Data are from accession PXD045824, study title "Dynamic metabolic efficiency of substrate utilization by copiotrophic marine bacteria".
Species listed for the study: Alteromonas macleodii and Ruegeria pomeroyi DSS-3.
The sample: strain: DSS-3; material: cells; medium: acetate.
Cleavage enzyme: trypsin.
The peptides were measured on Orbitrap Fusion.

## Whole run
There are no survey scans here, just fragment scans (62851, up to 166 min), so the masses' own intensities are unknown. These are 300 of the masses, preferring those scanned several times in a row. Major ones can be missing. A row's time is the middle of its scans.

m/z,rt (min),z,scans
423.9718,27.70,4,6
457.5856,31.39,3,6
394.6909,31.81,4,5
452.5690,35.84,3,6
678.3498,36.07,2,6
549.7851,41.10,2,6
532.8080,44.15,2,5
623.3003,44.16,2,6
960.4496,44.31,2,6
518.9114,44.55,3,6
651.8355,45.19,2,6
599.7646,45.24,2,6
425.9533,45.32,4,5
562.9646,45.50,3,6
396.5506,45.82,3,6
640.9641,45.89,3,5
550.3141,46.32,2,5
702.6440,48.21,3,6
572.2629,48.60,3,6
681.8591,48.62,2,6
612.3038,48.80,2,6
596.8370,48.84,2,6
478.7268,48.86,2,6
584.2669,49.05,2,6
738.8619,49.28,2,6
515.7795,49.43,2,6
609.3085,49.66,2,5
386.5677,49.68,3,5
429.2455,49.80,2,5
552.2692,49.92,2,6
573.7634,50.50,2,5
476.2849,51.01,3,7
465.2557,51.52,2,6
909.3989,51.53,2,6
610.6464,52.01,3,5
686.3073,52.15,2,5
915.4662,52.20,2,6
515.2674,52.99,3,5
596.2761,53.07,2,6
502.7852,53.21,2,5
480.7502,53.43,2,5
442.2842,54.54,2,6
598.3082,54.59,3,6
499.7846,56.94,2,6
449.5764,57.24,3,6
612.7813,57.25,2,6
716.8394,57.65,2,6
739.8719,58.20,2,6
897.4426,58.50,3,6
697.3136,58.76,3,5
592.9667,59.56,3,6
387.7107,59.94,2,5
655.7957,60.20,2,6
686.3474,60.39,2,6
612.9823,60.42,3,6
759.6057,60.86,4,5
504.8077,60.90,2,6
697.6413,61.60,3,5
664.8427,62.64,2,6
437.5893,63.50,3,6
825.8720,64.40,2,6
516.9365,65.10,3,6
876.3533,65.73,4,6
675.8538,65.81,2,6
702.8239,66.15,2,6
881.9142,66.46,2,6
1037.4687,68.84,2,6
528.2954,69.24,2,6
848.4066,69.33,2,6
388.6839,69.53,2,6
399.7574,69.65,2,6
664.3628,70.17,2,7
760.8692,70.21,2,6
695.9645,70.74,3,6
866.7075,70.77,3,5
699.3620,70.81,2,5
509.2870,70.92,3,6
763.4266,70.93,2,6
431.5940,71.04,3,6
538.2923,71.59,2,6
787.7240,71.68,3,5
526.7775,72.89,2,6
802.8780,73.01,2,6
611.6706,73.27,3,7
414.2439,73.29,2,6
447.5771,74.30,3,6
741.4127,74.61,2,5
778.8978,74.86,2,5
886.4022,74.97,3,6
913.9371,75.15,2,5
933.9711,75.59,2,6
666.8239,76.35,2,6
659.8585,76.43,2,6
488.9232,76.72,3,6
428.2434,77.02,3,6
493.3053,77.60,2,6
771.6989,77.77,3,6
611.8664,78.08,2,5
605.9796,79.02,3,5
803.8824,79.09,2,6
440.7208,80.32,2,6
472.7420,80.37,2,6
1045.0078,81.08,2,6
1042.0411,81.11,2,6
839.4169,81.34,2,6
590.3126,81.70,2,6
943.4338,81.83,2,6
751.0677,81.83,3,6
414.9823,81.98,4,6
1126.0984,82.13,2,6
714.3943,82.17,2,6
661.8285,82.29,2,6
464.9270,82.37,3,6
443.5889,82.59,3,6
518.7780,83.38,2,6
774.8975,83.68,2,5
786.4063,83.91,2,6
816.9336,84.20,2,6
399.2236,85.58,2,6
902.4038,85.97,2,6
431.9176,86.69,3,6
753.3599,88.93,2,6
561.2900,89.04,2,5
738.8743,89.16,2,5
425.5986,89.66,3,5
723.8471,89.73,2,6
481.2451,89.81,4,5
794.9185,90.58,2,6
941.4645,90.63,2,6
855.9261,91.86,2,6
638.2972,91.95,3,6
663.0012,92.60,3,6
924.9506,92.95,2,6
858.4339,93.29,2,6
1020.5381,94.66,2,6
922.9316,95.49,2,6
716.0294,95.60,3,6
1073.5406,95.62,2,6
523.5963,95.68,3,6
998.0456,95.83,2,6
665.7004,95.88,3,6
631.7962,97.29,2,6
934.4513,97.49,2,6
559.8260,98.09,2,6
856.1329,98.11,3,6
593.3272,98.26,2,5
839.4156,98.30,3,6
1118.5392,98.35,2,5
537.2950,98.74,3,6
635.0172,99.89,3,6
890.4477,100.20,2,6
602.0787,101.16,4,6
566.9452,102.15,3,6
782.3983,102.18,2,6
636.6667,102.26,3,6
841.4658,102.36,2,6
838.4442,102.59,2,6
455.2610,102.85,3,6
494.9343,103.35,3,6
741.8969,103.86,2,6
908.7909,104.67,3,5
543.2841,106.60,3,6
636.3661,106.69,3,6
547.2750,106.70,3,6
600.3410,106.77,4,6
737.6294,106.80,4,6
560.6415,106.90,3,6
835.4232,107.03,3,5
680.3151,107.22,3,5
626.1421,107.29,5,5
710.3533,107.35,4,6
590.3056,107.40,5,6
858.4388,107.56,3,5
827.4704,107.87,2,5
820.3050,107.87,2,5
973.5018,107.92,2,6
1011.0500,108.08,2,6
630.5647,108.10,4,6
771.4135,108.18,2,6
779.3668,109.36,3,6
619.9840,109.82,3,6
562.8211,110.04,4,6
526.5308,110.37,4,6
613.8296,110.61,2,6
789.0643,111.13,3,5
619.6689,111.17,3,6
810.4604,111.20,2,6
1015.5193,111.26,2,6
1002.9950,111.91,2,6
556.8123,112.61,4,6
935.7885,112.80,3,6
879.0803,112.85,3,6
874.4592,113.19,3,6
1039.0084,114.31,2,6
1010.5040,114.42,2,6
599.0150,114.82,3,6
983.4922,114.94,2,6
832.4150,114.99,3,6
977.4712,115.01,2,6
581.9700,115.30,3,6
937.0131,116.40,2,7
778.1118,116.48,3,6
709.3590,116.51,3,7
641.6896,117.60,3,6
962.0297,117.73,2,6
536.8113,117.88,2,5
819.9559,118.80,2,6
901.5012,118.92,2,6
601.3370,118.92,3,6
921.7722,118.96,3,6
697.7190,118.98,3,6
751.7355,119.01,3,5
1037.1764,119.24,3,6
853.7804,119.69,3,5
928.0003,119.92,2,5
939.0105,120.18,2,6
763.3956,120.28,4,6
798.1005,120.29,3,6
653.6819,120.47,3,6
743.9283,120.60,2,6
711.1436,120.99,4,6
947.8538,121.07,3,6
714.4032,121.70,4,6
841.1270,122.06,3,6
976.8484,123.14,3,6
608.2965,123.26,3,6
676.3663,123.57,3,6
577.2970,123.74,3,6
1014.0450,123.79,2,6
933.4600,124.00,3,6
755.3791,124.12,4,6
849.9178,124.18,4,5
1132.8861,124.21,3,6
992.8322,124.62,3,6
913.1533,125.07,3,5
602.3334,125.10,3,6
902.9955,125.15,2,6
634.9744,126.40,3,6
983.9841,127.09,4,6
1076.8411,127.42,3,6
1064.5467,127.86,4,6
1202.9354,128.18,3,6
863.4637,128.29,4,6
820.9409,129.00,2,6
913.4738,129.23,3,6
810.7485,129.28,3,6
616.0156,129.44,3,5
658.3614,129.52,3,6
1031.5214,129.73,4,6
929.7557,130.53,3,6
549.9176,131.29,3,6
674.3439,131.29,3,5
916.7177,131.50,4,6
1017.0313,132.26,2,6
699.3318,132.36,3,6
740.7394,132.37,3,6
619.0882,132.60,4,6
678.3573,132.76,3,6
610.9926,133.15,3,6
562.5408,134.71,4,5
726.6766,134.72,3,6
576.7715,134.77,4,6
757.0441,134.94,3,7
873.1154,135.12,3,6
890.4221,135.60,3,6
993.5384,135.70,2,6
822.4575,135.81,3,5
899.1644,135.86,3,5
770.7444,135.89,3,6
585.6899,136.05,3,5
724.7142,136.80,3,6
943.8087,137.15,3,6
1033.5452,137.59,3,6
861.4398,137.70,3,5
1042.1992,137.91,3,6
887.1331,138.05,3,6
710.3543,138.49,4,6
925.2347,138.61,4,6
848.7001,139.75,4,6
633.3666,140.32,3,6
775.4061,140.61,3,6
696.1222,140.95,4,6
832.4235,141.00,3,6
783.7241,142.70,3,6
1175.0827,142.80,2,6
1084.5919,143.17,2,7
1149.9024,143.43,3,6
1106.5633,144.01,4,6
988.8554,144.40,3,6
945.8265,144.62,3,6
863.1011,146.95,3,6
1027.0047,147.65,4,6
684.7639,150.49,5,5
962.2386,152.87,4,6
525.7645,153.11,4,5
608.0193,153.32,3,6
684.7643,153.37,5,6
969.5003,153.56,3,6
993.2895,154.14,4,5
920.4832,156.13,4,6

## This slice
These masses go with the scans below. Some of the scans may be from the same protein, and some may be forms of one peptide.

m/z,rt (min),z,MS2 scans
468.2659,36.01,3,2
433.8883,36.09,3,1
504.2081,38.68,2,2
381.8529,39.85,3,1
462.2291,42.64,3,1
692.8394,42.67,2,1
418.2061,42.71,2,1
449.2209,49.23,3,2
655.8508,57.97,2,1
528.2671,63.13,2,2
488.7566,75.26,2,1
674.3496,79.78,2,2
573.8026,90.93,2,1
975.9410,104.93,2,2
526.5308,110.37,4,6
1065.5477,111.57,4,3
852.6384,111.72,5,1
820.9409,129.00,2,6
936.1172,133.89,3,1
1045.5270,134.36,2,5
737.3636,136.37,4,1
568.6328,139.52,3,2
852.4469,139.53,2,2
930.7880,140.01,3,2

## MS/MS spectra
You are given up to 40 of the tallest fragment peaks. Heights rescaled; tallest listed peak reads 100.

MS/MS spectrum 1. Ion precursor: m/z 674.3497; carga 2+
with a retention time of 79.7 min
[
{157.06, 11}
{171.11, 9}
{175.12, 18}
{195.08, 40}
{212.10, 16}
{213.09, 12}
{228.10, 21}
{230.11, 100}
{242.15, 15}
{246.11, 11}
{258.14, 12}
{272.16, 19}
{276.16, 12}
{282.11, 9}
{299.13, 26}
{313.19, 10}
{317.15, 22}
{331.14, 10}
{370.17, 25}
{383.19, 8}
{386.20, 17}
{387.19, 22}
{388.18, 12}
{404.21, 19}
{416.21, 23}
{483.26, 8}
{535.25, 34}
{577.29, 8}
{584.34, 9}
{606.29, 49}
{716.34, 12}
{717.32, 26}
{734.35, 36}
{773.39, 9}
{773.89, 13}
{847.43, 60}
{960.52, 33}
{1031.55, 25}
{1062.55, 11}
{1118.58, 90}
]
Candidate: TQSALLQAMQEK
Confidence: 0.99
Fragment matches: {"230.11": "b2", "1118.58": "y10", "847.43": "y7", "606.29": "y5", "734.35": "y6", "535.25": "y4", "960.52": "y8", "717.32": "y6-NH3", "299.13": "b3-H2O", "370.17": "b4-H2O", "1031.55": "y9", "317.15": "b3", "387.19": "y3-NH3", "404.21": "y3", "272.16": "int. SAL", "386.20": "y3-H2O", "212.10": "b2-H2O", "242.15": "int. LQ", "388.18": "b4", "716.34": "y6-H2O", "213.09": "b2-NH3", "258.14": "y2-H2O", "276.16": "y2", "313.19": "int. LQA", "331.14": "int. QAM", "483.26": "b5-H2O"}

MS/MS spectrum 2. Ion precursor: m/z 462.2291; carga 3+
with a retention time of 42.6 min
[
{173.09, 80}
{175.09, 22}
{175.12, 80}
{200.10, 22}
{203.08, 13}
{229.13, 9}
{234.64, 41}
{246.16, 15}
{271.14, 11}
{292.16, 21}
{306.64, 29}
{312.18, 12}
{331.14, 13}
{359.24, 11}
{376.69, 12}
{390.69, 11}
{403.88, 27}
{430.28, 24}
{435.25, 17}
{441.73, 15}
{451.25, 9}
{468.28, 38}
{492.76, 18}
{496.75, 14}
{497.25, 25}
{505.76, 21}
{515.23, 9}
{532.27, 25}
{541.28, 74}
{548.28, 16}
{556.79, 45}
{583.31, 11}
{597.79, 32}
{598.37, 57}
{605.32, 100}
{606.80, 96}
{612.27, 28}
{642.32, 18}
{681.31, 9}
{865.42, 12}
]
Candidate: TAMAQALDDHRR
Confidence: 0.99
Fragment matches: {"606.80": "y10²⁺", "173.09": "b2", "175.12": "y1", "541.28": "y9²⁺", "234.64": "y3²⁺", "468.28": "y3", "597.79": "y10-H2O²⁺", "497.25": "y8-NH3²⁺", "532.27": "y9-H2O²⁺", "175.09": "int. AM-CO", "200.10": "int. AQ", "505.76": "y8²⁺", "292.16": "y4²⁺", "642.32": "y11²⁺", "441.73": "y7²⁺", "496.75": "y8-H2O²⁺", "331.14": "int. MAQ", "203.08": "int. AM", "865.42": "y7-NH3", "271.14": "int. AQA", "583.31": "y4", "451.25": "y3-NH3", "681.31": "y5-NH3"}

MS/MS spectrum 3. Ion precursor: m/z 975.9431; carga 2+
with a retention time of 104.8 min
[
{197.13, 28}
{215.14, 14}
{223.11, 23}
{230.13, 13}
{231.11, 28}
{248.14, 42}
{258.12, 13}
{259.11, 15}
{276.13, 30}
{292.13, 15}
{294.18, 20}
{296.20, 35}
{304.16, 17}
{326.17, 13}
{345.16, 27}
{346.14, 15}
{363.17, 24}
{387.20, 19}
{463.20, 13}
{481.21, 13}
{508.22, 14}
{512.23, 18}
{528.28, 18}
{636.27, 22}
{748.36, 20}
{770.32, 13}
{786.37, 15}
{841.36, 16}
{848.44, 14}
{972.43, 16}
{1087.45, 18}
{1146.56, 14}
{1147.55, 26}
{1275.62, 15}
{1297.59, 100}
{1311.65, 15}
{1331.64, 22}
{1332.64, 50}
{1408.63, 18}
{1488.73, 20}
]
Candidate: QFSYQPLDADEEAYFK
Confidence: 0.99
Fragment matches: {"1297.59": "y11", "248.14": "a2", "276.13": "b2", "345.16": "b3-H2O", "363.17": "b3", "636.27": "b5-H2O", "294.18": "y2", "528.28": "y4", "1087.45": "y9", "512.23": "int. PLDAD", "1408.63": "y12-NH3", "972.43": "y8", "259.11": "b2-NH3", "346.14": "b3-NH3", "292.13": "int. YQ", "786.37": "y6", "508.22": "b4-H2O", "258.12": "b2-H2O", "326.17": "int. PLD"}

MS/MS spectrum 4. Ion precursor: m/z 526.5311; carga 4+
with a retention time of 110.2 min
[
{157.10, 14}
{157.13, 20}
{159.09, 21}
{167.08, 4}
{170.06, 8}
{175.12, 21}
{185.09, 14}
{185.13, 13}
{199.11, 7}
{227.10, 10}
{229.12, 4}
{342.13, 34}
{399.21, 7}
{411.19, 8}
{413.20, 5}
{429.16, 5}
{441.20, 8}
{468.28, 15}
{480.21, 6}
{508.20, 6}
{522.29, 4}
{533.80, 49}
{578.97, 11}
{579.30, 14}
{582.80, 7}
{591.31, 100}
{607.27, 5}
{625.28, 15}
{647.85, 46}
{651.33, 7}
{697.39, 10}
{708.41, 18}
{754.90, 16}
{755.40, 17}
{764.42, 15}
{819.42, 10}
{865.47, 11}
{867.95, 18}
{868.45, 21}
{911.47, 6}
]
Candidate: LAPSPEDVLDMARPVLSHR
Confidence: 0.99
Fragment matches: {"591.31": "y10²⁺", "533.80": "y9²⁺", "647.85": "y11²⁺", "342.13": "int. PED", "175.12": "y1", "868.45": "y15²⁺ 13C", "157.13": "a2", "708.41": "y6", "867.95": "y15²⁺", "755.40": "y13²⁺ 13C", "754.90": "y13²⁺", "625.28": "int. PSPEDV", "468.28": "y8²⁺", "185.09": "int. PS", "579.30": "y15³⁺ 13C", "157.10": "int. PS-CO", "185.13": "b2", "578.97": "y15³⁺", "697.39": "y12²⁺", "819.42": "y14²⁺", "227.10": "int. PE", "411.19": "int. PSPE", "441.20": "int. PEDV", "582.80": "y10-NH3²⁺", "199.11": "int. PE-CO", "399.21": "y3", "911.47": "y16²⁺", "429.16": "int. SPED", "229.12": "int. LD", "167.08": "int. PS-H2O"}

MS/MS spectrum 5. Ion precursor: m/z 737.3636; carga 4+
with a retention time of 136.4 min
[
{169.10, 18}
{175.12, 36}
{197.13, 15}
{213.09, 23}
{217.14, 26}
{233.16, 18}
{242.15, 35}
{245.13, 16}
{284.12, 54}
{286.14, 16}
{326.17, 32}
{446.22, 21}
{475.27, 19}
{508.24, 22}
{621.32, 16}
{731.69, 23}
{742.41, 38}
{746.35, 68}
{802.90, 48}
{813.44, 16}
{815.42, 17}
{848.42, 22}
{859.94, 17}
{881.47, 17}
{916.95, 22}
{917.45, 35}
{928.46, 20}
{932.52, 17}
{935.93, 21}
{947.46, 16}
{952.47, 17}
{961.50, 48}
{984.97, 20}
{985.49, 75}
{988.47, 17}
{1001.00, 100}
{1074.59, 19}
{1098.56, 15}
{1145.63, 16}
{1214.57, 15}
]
Candidate: IQFTPDLMPADILGSEVLDTAEDGSRR
Confidence: 0.90
Fragment matches: {"1001.00": "y19²⁺", "746.35": "y14²⁺", "284.12": "int. PAD", "802.90": "y15²⁺", "175.12": "y1", "242.15": "b2", "917.45": "y17²⁺ 13C", "326.17": "int. PDL", "916.95": "y17²⁺", "446.22": "y8²⁺", "928.46": "b8-H2O", "475.27": "y4", "952.47": "y18²⁺", "815.42": "b7"}
Apparently also in the isolation window: MIETPYLLFLGDAPDQLAAK [z=3] - b2 245.13, y7 742.41, y8 813.44, b7 848.42, b8 961.50, y10 985.49

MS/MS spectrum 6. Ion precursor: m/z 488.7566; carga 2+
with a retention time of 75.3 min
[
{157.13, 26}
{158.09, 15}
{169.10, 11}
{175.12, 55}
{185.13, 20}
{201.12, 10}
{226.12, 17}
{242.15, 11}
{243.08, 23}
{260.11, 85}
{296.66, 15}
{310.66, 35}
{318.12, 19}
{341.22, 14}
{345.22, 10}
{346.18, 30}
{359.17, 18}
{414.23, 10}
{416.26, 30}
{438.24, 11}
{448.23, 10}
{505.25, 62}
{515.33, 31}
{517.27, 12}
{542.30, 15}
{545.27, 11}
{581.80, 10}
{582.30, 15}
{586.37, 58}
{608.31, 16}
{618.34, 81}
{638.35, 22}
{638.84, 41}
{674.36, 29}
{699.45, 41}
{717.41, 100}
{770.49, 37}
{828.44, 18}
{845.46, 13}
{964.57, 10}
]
Candidate: MQVLGLC[Carbamidomethyl]R
Confidence: 0.99
Fragment matches: {"717.41": "y6", "260.11": "b2", "618.34": "y5", "505.25": "y4", "175.12": "y1", "243.08": "b2-NH3", "318.12": "y2-NH3", "828.44": "y7-NH3", "359.17": "b3", "158.09": "y1-NH3", "341.22": "int. QVL", "845.46": "y7"}
Apparently also in the isolation window: APQSLGHALAVAAVR [z=3] - b2 169.10, y3 345.22, y4 416.26, y5 515.33, y6 586.37, y7 699.45, y8 770.49, y10 964.57

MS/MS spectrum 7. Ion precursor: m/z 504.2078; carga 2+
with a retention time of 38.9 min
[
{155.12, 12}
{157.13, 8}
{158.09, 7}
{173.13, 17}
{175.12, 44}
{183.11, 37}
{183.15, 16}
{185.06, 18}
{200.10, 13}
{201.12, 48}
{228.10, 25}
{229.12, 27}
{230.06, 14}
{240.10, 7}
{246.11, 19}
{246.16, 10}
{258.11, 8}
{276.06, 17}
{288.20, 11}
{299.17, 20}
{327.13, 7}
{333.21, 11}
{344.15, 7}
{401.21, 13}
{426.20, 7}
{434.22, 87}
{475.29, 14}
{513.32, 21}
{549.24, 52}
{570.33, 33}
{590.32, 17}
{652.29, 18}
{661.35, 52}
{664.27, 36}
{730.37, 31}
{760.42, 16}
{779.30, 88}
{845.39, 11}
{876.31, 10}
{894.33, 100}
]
Candidate: LDDDDGMAR
Confidence: 0.99
Fragment matches: {"894.33": "y8", "779.30": "y7", "434.22": "y4", "549.24": "y5", "201.12": "a2", "175.12": "y1", "664.27": "y6", "229.12": "b2", "246.16": "y2", "876.31": "y8-H2O", "344.15": "b3", "158.09": "y1-NH3"}
Apparently also in the isolation window: SGTVADAASVK [z=2] - b3 246.11, y3 333.21, y5 475.29, y6 590.32, y7 661.35, y8 760.42

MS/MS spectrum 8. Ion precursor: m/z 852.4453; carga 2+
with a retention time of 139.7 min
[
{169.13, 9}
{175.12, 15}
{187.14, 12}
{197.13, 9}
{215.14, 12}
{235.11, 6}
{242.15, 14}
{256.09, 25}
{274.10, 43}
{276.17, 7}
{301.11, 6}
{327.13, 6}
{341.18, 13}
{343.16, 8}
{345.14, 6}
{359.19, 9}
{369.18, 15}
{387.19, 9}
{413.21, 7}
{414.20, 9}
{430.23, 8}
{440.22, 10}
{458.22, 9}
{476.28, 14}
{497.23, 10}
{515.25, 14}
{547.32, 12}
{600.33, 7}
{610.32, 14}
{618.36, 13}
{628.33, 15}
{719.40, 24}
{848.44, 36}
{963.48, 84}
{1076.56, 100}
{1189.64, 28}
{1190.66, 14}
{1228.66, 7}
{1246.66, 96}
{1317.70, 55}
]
Candidate: GDTLAGLIDETAASLTR
Confidence: 0.99
Fragment matches: {"1076.56": "y10", "1246.66": "y12", "963.48": "y9", "1317.70": "y13", "274.10": "b3", "848.44": "y8", "1189.64": "y11", "256.09": "b3-H2O", "719.40": "y7", "175.12": "y1", "369.18": "b4-H2O", "628.33": "b7", "476.28": "y4", "610.32": "b7-H2O", "515.25": "b6", "242.15": "int. LAG", "618.36": "y6", "187.14": "int. TL-CO", "215.14": "int. TL", "547.32": "y5", "497.23": "b6-H2O", "440.22": "b5-H2O", "197.13": "int. TL-H2O", "359.19": "a4", "458.22": "b5", "387.19": "b4", "430.23": "a5", "600.33": "a7", "276.17": "y2", "1228.66": "y12-H2O"}

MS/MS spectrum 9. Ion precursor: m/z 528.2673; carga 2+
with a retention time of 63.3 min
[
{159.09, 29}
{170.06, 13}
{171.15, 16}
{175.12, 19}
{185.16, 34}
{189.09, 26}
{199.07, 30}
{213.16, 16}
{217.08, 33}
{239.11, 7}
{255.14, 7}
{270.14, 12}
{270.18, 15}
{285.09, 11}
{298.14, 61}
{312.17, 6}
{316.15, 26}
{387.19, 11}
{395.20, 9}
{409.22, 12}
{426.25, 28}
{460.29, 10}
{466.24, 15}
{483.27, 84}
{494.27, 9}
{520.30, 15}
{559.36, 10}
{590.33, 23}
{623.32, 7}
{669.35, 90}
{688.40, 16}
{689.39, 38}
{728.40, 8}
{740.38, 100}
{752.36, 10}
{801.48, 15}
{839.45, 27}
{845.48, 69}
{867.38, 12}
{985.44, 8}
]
Candidate: DTVAWGPGPR
Confidence: 0.99
Fragment matches: {"740.38": "y7", "669.35": "y6", "483.27": "y5", "298.14": "b3-H2O", "217.08": "b2", "199.07": "b2-H2O", "159.09": "imm(W)", "426.25": "y4", "839.45": "y8", "316.15": "b3", "189.09": "a2", "175.12": "y1", "466.24": "y5-NH3", "409.22": "y4-NH3", "387.19": "b4", "255.14": "y2-NH3", "312.17": "y3-NH3"}
Apparently also in the isolation window: WDEEVYGR [z=2] - y3 395.20, y4 494.27, y5 623.32, y6 752.36, y7 867.38

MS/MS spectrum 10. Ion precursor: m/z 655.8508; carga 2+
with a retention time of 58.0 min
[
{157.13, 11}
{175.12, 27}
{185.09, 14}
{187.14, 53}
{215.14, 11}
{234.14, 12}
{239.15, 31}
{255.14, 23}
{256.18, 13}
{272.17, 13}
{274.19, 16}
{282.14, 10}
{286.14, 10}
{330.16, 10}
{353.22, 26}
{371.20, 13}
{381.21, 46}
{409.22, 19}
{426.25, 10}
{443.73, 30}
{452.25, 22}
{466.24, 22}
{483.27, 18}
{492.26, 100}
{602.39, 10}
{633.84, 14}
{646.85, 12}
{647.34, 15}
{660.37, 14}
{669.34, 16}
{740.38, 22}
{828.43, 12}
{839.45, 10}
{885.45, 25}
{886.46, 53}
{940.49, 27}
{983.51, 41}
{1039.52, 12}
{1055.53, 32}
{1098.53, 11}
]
Compared with scan 9, the neutral mass is about 255.17 Da heavier. Recurring here: that scan's y1, y4, y5, y6, y7 and y8.
Candidate: VRDTVAWGPGPR
Confidence: 0.99
Fragment matches: {"1055.53": "y10", "239.15": "b2-NH3", "175.12": "y1", "940.49": "y9", "885.45": "b8", "255.14": "y2-NH3", "740.38": "y7", "466.24": "y5-NH3", "409.22": "y4-NH3", "483.27": "y5", "669.34": "y6", "647.34": "precursor-NH3²⁺", "371.20": "b3", "256.18": "b2", "272.17": "y2", "1039.52": "b10", "828.43": "b7", "646.85": "precursor-H2O²⁺", "426.25": "y4", "839.45": "y8"}
Apparently also in the isolation window: TLDPPEAAANVSK [z=2] - b2 215.14, y2 234.14, b3 330.16, y7 660.37, y9 886.46, y10 983.51, y11 1098.53

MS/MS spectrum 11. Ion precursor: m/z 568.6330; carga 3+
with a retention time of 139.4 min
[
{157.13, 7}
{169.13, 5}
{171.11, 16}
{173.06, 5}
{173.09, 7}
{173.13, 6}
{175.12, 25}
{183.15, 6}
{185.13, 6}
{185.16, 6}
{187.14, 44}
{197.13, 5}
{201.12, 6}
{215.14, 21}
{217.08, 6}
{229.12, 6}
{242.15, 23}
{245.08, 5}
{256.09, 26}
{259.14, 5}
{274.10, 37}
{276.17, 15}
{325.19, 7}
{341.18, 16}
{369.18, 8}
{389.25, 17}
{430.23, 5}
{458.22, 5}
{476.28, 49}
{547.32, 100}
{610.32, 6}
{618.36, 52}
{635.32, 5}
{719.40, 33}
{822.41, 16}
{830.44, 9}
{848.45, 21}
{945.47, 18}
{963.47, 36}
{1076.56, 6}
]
The same neutral mass as scan 8, in a different charge state and at about the same time. Recurring here: scan 8's y2, y4, y5, y6, y7, y8, y9 and y10.
Candidate: GDTLAGLIDETAASLTR
Confidence: 0.99
Fragment matches: {"547.32": "y5", "618.36": "y6", "476.28": "y4", "187.14": "int. TL-CO", "274.10": "b3", "963.47": "y9", "719.40": "y7", "256.09": "b3-H2O", "175.12": "y1", "242.15": "int. LAG", "215.14": "int. TL", "848.45": "y8", "945.47": "y9-H2O", "389.25": "y3", "171.11": "int. GL", "276.17": "y2", "830.44": "y8-H2O", "369.18": "b4-H2O", "173.09": "int. TA", "157.13": "int. LA-CO", "173.13": "int. SL-CO", "217.08": "int. DT", "201.12": "int. SL", "229.12": "int. ID", "1076.56": "y10", "610.32": "b7-H2O", "185.13": "int. LA", "430.23": "a5", "173.06": "b2", "197.13": "int. TL-H2O", "245.08": "int. DE", "259.14": "y2-NH3", "458.22": "b5"}

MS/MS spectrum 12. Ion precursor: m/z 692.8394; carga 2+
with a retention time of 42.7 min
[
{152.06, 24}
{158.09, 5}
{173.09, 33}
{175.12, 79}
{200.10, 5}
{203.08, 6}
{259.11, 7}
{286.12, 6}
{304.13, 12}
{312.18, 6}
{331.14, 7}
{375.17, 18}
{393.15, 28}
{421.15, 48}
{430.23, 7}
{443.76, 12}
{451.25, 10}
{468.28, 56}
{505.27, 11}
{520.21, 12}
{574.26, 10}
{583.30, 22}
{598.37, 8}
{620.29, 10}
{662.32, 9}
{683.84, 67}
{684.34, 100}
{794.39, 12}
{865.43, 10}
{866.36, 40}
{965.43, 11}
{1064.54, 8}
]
The same neutral mass as scan 2, in a different charge state and at about the same time. Shared peaks include scan 2's b2, y1, y3 and y4.
Candidate: TAMAQALDDHRR
Confidence: 0.99
Fragment matches: {"684.34": "precursor-H2O²⁺ 13C", "175.12": "y1", "683.84": "precursor-H2O²⁺", "468.28": "y3", "173.09": "b2", "583.30": "y4", "375.17": "b4", "304.13": "b3", "794.39": "y6-NH3", "574.26": "b6", "865.43": "y7-NH3", "451.25": "y3-NH3", "331.14": "int. MAQ", "286.12": "b3-H2O", "203.08": "int. AM", "158.09": "y1-NH3", "200.10": "int. AQ"}

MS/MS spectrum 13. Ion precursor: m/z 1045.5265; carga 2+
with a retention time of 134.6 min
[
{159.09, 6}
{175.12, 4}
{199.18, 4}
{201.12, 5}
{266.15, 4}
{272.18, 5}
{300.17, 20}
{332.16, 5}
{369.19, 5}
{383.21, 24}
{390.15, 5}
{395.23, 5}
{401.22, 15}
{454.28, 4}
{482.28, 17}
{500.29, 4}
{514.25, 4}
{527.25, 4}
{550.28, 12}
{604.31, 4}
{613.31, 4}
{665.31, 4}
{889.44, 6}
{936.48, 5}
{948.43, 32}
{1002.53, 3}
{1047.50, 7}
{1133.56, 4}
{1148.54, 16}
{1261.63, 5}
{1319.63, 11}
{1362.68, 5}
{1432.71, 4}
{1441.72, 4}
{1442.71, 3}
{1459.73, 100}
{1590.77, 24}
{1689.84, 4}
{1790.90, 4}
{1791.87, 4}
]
Candidate: LWTVMPTITVPGEDMMLR
Confidence: 0.99
Fragment matches: {"1459.73": "y13", "948.43": "y8", "1590.77": "y14", "383.21": "b3-H2O", "300.17": "b2", "482.28": "b4-H2O", "1148.54": "y10", "401.22": "b3", "550.28": "y4", "1047.50": "y9", "159.09": "imm(W)", "1261.63": "y11", "332.16": "int. TVM", "1362.68": "y12", "272.18": "a2", "201.12": "int. TV", "175.12": "y1", "665.31": "y5", "1790.90": "y16", "1441.72": "y13-H2O", "613.31": "b5-H2O", "1689.84": "y15", "500.29": "b4", "1442.71": "y13-NH3"}
Apparently also in the isolation window: ILGSEGTLGEMLGLDAEWAK [z=2] - y5 604.31, y8 889.44, y9 1002.53, y10 1133.56, y12 1319.63, y13 1432.71

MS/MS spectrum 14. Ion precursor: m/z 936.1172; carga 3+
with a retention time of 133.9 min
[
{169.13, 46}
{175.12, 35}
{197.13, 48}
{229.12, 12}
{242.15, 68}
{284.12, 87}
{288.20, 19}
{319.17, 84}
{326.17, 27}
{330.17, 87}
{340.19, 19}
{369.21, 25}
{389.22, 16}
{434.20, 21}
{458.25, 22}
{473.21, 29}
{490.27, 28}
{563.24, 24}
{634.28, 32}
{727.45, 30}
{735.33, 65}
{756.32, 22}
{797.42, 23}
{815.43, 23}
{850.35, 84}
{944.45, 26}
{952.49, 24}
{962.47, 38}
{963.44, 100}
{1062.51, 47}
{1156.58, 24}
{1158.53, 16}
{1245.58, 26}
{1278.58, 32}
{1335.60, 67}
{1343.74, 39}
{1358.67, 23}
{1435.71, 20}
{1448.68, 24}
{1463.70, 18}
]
Compared with scan 5, this peptide measures about 140.10 Da lighter. The peaks in common include that scan's b2, b7 and y1.
Candidate: IQFTPDLM[Oxidation]PADILGSEVLDTAEDGSR
Confidence: 0.99
Fragment matches: {"963.44": "y9", "330.17": "int. LDT", "284.12": "int. PAD", "319.17": "y3", "850.35": "y8", "242.15": "b2", "1335.60": "y13", "735.33": "y7", "1062.51": "y10", "962.47": "b8", "175.12": "y1", "1278.58": "y12", "634.28": "y6", "473.21": "int. PDLM[Oxidation]", "490.27": "b4", "326.17": "int. PDL", "944.45": "b8-H2O", "1245.58": "b11", "563.24": "y5", "1448.68": "y14", "815.43": "b7", "797.42": "b7-H2O", "1358.67": "b12", "434.20": "y4", "389.22": "b3", "229.12": "int. DL"}

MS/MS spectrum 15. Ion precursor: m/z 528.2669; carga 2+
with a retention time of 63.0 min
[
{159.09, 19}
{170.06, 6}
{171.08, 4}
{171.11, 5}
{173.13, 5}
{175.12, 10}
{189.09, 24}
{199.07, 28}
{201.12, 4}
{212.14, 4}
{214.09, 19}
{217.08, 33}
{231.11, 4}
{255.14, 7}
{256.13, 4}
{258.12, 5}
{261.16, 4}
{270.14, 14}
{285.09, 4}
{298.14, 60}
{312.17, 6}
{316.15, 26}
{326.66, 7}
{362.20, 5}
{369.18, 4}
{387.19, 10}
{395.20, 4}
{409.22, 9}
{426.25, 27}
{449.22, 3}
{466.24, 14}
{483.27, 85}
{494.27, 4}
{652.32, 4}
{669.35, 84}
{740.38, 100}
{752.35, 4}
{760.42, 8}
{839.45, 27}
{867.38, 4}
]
Same precursor as scan 9 and at about the same time. Recurring here: that scan's b3, b4, y1, y4, y5, y6, y7 and y8.
Candidate: DTVAWGPGPR
Confidence: 0.99
Fragment matches: {"740.38": "y7", "483.27": "y5", "669.35": "y6", "298.14": "b3-H2O", "217.08": "b2", "199.07": "b2-H2O", "839.45": "y8", "426.25": "y4", "316.15": "b3", "189.09": "a2", "159.09": "imm(W)", "466.24": "y5-NH3", "387.19": "b4", "175.12": "y1", "409.22": "y4-NH3", "326.66": "y6-NH3²⁺", "255.14": "y2-NH3", "312.17": "y3-NH3", "173.13": "int. TV-CO", "171.11": "int. VA", "258.12": "int. AW", "652.32": "y6-NH3", "201.12": "int. TV", "369.18": "b4-H2O"}
Apparently also in the isolation window: WDEEVYGR [z=2] - y3 395.20, y4 494.27, y6 752.35, y7 867.38

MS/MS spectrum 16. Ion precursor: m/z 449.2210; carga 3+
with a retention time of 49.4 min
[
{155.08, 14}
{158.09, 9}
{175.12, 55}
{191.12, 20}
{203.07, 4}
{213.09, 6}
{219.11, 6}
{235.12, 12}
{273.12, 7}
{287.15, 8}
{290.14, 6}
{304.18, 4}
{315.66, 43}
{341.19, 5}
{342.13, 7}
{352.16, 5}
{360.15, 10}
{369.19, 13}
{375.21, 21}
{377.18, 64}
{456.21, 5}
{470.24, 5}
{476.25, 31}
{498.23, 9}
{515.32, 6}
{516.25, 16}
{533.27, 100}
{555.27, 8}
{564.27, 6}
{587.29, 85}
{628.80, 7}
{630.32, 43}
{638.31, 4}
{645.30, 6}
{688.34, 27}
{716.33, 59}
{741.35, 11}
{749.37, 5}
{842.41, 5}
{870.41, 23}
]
Candidate: AFRPDEPGVSDR
Confidence: 0.99
Fragment matches: {"533.27": "y5", "587.29": "b5", "377.18": "y3", "716.33": "b6", "175.12": "y1", "630.32": "y6", "315.66": "y6²⁺", "476.25": "y4", "688.34": "a6", "870.41": "b8", "375.21": "b3", "191.12": "a2", "516.25": "int. FRPD", "155.08": "int. PG", "369.19": "int. RPD", "741.35": "y7-H2O", "360.15": "y3-NH3", "158.09": "y1-NH3", "498.23": "int. RPDE", "555.27": "y10-H2O²⁺", "342.13": "int. PDE", "628.80": "y11-H2O²⁺", "273.12": "y2-NH3", "290.14": "y2", "213.09": "int. PD", "219.11": "b2", "564.27": "y10²⁺", "842.41": "a8", "203.07": "int. SD", "304.18": "int. FR"}

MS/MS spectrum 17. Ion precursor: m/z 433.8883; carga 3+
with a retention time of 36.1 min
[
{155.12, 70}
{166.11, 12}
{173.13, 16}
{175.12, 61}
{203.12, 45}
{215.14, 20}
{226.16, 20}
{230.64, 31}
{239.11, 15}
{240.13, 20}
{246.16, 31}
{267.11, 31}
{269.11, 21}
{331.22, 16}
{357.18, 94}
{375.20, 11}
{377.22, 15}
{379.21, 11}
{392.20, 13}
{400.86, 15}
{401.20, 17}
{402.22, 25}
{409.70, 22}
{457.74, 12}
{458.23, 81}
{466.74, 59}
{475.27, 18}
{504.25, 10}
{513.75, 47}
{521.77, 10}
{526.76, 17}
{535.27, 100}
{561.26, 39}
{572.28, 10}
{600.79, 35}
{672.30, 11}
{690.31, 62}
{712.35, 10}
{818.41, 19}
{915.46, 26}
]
Candidate: VMHETLEERR
Confidence: 0.99
Fragment matches: {"535.27": "y8²⁺", "357.18": "y8³⁺", "458.23": "y7-NH3²⁺", "175.12": "y1", "466.74": "y7²⁺", "203.12": "a2", "600.79": "y9²⁺", "267.11": "int. HE", "230.64": "y3²⁺", "915.46": "y7-NH3", "402.22": "y6²⁺", "269.11": "int. MH", "215.14": "int. TL", "401.20": "y9³⁺ 13C", "526.76": "y8-NH3²⁺", "331.22": "y2", "400.86": "y9³⁺", "239.11": "int. HE-CO", "166.11": "y2²⁺", "457.74": "y7-H2O²⁺", "572.28": "y4-NH3"}
Apparently also in the isolation window: GSLEPKEGEEAR [z=3] - y2 246.16, y3 375.20, y5 561.26, y6 690.31, y7 818.41

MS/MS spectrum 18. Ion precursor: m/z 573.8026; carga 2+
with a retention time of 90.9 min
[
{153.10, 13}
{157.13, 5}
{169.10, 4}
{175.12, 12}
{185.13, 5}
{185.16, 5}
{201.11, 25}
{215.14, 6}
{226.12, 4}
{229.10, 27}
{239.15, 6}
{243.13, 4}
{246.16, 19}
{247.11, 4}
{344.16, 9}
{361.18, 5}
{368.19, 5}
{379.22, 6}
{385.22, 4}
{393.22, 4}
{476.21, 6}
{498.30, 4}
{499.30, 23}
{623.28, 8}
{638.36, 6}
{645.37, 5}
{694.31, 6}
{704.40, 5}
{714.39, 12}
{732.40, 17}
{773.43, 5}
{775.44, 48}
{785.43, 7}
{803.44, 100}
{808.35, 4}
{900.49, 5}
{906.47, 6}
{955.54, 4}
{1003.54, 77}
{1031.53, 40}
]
Candidate: VREIFSAPMP
Confidence: 0.99
Fragment matches: {"803.44": "b7", "1003.54": "a9", "775.44": "a7", "1031.53": "b9", "229.10": "y2-H2O", "732.40": "b6", "714.39": "b6-H2O", "344.16": "y3", "785.43": "b7-H2O", "239.15": "b2-NH3", "645.37": "b5", "368.19": "b3-NH3", "900.49": "b8", "704.40": "a6", "498.30": "b4", "247.11": "y2", "385.22": "b3", "393.22": "b7-H2O²⁺"}

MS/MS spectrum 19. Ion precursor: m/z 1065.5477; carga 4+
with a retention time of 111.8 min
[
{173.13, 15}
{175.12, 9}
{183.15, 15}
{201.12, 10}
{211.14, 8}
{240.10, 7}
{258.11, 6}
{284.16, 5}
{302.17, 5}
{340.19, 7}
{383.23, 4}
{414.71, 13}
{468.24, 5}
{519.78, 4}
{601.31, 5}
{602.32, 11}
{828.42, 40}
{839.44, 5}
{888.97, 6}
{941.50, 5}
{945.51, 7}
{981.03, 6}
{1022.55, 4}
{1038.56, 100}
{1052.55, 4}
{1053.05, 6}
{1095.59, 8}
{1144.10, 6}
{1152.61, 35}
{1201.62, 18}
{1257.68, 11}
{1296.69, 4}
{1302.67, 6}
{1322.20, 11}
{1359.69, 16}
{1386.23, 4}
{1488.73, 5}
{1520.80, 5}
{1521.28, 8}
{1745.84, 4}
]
Candidate: TVTVAGENRPLGTPFHVLATQNPIEQEGTYPLPEAQLDR
Confidence: 0.99
Fragment matches: {"1038.56": "y9", "828.42": "y7", "1152.61": "b22²⁺", "1201.62": "y10", "1359.69": "y12", "183.15": "int. PL-CO", "173.13": "a2", "414.71": "y7²⁺", "1322.20": "b25²⁺", "602.32": "y5", "1257.68": "b24²⁺", "201.12": "b2", "175.12": "y1", "1095.59": "b21²⁺", "1521.28": "b29-NH3²⁺", "211.14": "int. PL", "340.19": "int. PIE", "945.51": "b18²⁺", "240.10": "int. EQ-H2O", "258.11": "int. EQ", "1144.10": "b22-NH3²⁺", "1302.67": "y11", "888.97": "b17²⁺", "981.03": "b19²⁺", "839.44": "b16²⁺", "284.16": "b3-H2O", "302.17": "b3", "1488.73": "y13", "601.31": "y10²⁺", "468.24": "int. PIEQ", "941.50": "y8", "519.78": "y9²⁺", "1296.69": "b13", "1022.55": "b20-H2O²⁺", "383.23": "b4-H2O", "1745.84": "y15", "1386.23": "b26²⁺"}

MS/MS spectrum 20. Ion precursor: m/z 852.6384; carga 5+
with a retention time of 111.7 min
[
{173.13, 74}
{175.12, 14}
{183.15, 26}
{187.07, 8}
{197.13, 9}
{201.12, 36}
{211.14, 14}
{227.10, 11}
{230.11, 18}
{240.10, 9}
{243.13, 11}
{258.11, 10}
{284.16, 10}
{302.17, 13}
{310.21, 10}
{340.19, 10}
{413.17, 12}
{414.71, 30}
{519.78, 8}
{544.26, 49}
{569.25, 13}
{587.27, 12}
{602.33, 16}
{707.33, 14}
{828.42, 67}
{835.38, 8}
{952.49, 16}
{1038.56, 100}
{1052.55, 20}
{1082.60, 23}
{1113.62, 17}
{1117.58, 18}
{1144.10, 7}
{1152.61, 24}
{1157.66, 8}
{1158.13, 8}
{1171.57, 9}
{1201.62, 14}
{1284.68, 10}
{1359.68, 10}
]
The same neutral mass as scan 19, in a different charge state and at about the same time. Shared peaks include that scan's y1, y5, y7, y7²⁺, y9, y9²⁺, y10 and y12.
Candidate: TVTVAGENRPLGTPFHVLATQNPIEQEGTYPLPEAQLDR
Confidence: 0.60
Fragment matches: {"1038.56": "y9", "173.13": "a2", "828.42": "y7", "201.12": "b2", "414.71": "y7²⁺", "183.15": "int. PL-CO", "1152.61": "b22²⁺", "230.11": "int. TQ", "602.33": "y5", "211.14": "int. PL", "1201.62": "y10", "175.12": "y1", "302.17": "b3", "227.10": "int. PE", "243.13": "int. IE", "284.16": "b3-H2O", "258.11": "int. EQ", "340.19": "int. PIE", "1359.68": "y12", "240.10": "int. EQ-H2O", "187.07": "int. GE", "519.78": "y9²⁺", "1144.10": "b22-NH3²⁺"}

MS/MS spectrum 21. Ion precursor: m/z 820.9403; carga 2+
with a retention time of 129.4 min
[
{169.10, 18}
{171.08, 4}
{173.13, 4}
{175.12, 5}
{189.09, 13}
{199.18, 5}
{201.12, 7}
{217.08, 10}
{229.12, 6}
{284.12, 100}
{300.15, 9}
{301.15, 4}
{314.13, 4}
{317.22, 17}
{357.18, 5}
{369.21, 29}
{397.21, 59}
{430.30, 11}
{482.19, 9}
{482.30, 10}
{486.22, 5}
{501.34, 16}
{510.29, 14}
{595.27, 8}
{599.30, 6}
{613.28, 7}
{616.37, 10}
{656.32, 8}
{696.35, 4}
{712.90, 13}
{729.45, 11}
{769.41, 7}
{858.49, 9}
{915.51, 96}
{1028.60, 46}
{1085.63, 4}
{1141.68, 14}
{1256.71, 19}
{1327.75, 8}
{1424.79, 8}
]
Candidate: SEPADLIGEIDALGIK
Confidence: 0.50
Next best: SEPADLLGEIDALGIK (prob. 0.50)
The I/L forms fit the peaks equally well.
Fragment matches under the best match: {"284.12": "int. PAD", "915.51": "y9", "397.21": "int. PADL", "1028.60": "y10", "1256.71": "y12", "169.10": "int. PA", "317.22": "y3", "501.34": "y5", "1141.68": "y11", "510.29": "int. PADLI", "712.90": "y14²⁺", "189.09": "a2", "430.30": "y4", "729.45": "y7", "217.08": "b2", "616.37": "y6", "858.49": "y8", "482.19": "b5-H2O", "300.15": "int. ADL", "595.27": "b6-H2O", "1327.75": "y13", "1424.79": "y14", "201.12": "int. DL-CO", "613.28": "b6", "229.12": "int. DL", "357.18": "int. DALG", "314.13": "b3"}

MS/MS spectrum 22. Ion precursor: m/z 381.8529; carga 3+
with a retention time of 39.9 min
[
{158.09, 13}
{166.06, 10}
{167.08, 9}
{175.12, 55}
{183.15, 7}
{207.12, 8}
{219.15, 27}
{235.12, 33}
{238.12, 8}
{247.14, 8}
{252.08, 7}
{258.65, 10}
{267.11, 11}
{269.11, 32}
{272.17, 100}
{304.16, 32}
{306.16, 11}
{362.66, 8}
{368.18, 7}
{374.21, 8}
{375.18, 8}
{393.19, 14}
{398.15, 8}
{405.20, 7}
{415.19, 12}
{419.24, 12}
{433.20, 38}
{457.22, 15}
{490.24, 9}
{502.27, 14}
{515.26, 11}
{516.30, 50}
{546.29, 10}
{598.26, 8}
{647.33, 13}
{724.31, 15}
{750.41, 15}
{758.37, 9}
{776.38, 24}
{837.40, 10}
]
Candidate: VMHETLEER
Confidence: 0.99
Fragment matches: {"175.12": "y1", "433.20": "y3", "304.16": "y2", "776.38": "y6", "457.22": "y7²⁺", "158.09": "y1-NH3", "647.33": "y5", "415.19": "y3-H2O", "546.29": "y4", "758.37": "y6-H2O", "398.15": "int. MHE", "598.26": "b5", "368.18": "b3"}
Apparently also in the isolation window: HPSAPHPLMR [z=3] - b2 235.12, y2 306.16, b4 393.19, y3 419.24, b5 490.24, y4 516.30, y6 750.41

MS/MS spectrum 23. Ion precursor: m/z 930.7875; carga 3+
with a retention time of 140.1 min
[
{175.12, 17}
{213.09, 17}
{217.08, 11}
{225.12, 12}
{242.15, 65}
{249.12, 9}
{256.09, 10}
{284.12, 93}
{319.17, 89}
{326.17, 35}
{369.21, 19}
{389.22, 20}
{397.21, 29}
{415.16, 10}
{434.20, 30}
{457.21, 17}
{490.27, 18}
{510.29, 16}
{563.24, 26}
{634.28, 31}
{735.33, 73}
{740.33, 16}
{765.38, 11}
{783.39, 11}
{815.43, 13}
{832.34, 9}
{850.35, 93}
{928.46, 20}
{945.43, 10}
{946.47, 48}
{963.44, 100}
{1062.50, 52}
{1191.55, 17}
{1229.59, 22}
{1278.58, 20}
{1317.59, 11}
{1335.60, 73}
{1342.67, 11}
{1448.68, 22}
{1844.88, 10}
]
Relative to scan 14, this peptide measures about 15.99 Da lighter. The peaks in common include scan 14's y6, y7, y8, y9, y10, y12, y13 and y14. Shifted by that mass: that scan's b8 to 946.47, b11 to 1229.59, b12 to 1342.67.
Candidate: IQFTPDLMPADILGSEVLDTAEDGSR
Confidence: 0.99
Fragment matches: {"963.44": "y9", "284.12": "int. PAD", "850.35": "y8", "319.17": "y3", "1335.60": "y13", "735.33": "y7", "242.15": "b2", "1062.50": "y10", "946.47": "b8", "326.17": "int. PDL", "634.28": "y6", "434.20": "y4", "397.21": "int. PADI", "563.24": "y5", "1229.59": "b11", "1448.68": "y14", "1278.58": "y12", "928.46": "b8-H2O", "389.22": "b3", "490.27": "b4", "1191.55": "y11", "175.12": "y1", "457.21": "int. PDLM", "213.09": "int. PD", "510.29": "int. PADIL", "815.43": "b7", "225.12": "b2-NH3", "1342.67": "b12", "217.08": "int. SE", "1317.59": "y13-H2O", "945.43": "y9-H2O", "1844.88": "y18", "415.16": "int. MPAD", "249.12": "int. FT", "832.34": "y8-H2O"}

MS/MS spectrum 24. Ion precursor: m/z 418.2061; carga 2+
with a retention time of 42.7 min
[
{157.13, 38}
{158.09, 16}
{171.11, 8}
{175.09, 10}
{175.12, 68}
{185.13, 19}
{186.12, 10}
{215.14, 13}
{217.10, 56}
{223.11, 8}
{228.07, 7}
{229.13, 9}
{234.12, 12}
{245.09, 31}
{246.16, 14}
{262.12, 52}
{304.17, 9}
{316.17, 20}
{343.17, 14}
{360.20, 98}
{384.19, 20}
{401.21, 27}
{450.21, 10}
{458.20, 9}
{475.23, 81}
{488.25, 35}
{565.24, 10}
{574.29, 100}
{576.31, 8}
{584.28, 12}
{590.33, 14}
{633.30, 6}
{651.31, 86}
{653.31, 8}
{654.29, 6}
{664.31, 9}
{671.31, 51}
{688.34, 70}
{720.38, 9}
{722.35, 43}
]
Candidate: FNVDNAR
Confidence: 0.99
Fragment matches: {"574.29": "y5", "360.20": "y3", "475.23": "y4", "688.34": "y6", "175.12": "y1", "262.12": "b2", "671.31": "y6-NH3", "245.09": "b2-NH3", "158.09": "y1-NH3", "343.17": "b3-H2O", "246.16": "y2", "234.12": "a2", "229.13": "y2-NH3"}

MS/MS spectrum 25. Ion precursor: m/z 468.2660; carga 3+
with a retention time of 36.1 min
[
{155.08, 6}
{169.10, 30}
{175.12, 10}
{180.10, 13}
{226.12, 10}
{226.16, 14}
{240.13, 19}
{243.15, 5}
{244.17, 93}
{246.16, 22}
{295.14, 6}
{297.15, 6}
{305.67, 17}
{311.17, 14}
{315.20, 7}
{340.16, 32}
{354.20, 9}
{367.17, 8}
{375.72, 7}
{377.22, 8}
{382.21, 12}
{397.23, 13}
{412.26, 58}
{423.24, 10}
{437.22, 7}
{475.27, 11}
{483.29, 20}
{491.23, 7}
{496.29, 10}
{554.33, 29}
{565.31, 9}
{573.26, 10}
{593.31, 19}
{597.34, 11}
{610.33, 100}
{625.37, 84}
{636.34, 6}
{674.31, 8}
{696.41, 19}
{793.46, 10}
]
Candidate: none found

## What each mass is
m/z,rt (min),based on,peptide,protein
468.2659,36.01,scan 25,unlabelled,-
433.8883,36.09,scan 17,VMHETLEERR,Rhamnosyl transferase (Q5LMR0)
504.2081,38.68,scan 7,LDDDDGMAR,Rhamnosyl transferase (Q5LMR0)
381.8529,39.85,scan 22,VMHETLEER,Rhamnosyl transferase (Q5LMR0)
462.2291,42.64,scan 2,TAMAQALDDHRR,Rhamnosyl transferase (Q5LMR0)
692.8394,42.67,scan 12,TAMAQALDDHRR,Rhamnosyl transferase (Q5LMR0)
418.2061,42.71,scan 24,FNVDNAR,Rhamnosyl transferase (Q5LMR0)
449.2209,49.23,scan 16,AFRPDEPGVSDR,"ATPase, MoxR family (Q5LWU6)"
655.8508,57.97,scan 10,VRDTVAWGPGPR,"ATPase, MoxR family (Q5LWU6)"
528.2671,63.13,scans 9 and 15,DTVAWGPGPR,"ATPase, MoxR family (Q5LWU6)"
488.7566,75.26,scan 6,MQVLGLC[Carbamidomethyl]R,Rhamnosyl transferase (Q5LMR0)
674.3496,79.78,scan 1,TQSALLQAMQEK,"ATPase, MoxR family (Q5LWU6)"
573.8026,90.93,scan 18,VREIFSAPMP,Rhamnosyl transferase (Q5LMR0)
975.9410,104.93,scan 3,QFSYQPLDADEEAYFK,Rhamnosyl transferase (Q5LMR0)
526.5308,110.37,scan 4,LAPSPEDVLDMARPVLSHR,"ATPase, MoxR family (Q5LWU6)"
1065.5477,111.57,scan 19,TVTVAGENRPLGTPFHVLATQNPIEQEGTYPLPEAQLDR,"ATPase, MoxR family (Q5LWU6)"
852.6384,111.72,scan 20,TVTVAGENRPLGTPFHVLATQNPIEQEGTYPLPEAQLDR (uncertain),"ATPase, MoxR family (Q5LWU6), if the peptide is right"
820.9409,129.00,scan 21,SEPADLIGEIDALGIK (I or L uncertain),"ATPase, MoxR family (Q5LWU6)"
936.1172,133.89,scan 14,IQFTPDLM[Oxidation]PADILGSEVLDTAEDGSR,"ATPase, MoxR family (Q5LWU6)"
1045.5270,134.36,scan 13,LWTVMPTITVPGEDMMLR,Rhamnosyl transferase (Q5LMR0)
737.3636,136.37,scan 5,IQFTPDLMPADILGSEVLDTAEDGSRR,"ATPase, MoxR family (Q5LWU6)"
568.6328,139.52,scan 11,GDTLAGLIDETAASLTR,"ATPase, MoxR family (Q5LWU6)"
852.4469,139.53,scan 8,GDTLAGLIDETAASLTR,"ATPase, MoxR family (Q5LWU6)"
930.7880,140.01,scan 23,IQFTPDLMPADILGSEVLDTAEDGSR,"ATPase, MoxR family (Q5LWU6)"

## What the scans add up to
- Scans 1, 4, 5, 8, 9, 10, 11, 14, 15, 16, 19, 21 and 23: 10 peptides of ATPase, MoxR family (SPO0139, Q5LWU6). These scans cover residues 2-17, 77-103, 128-178, 243-266, 285-303 and 314-330 of its 335 residues. Scan 20 may belong here too.
- Scans 2, 3, 6, 7, 12, 13, 17, 18, 22 and 24: 9 peptides of Rhamnosyl transferase (SPO3503, Q5LMR0). These scans cover residues 1-8, 19-28, 100-111, 122-130, 204-221, 237-252 and 255-271 of its 271 residues.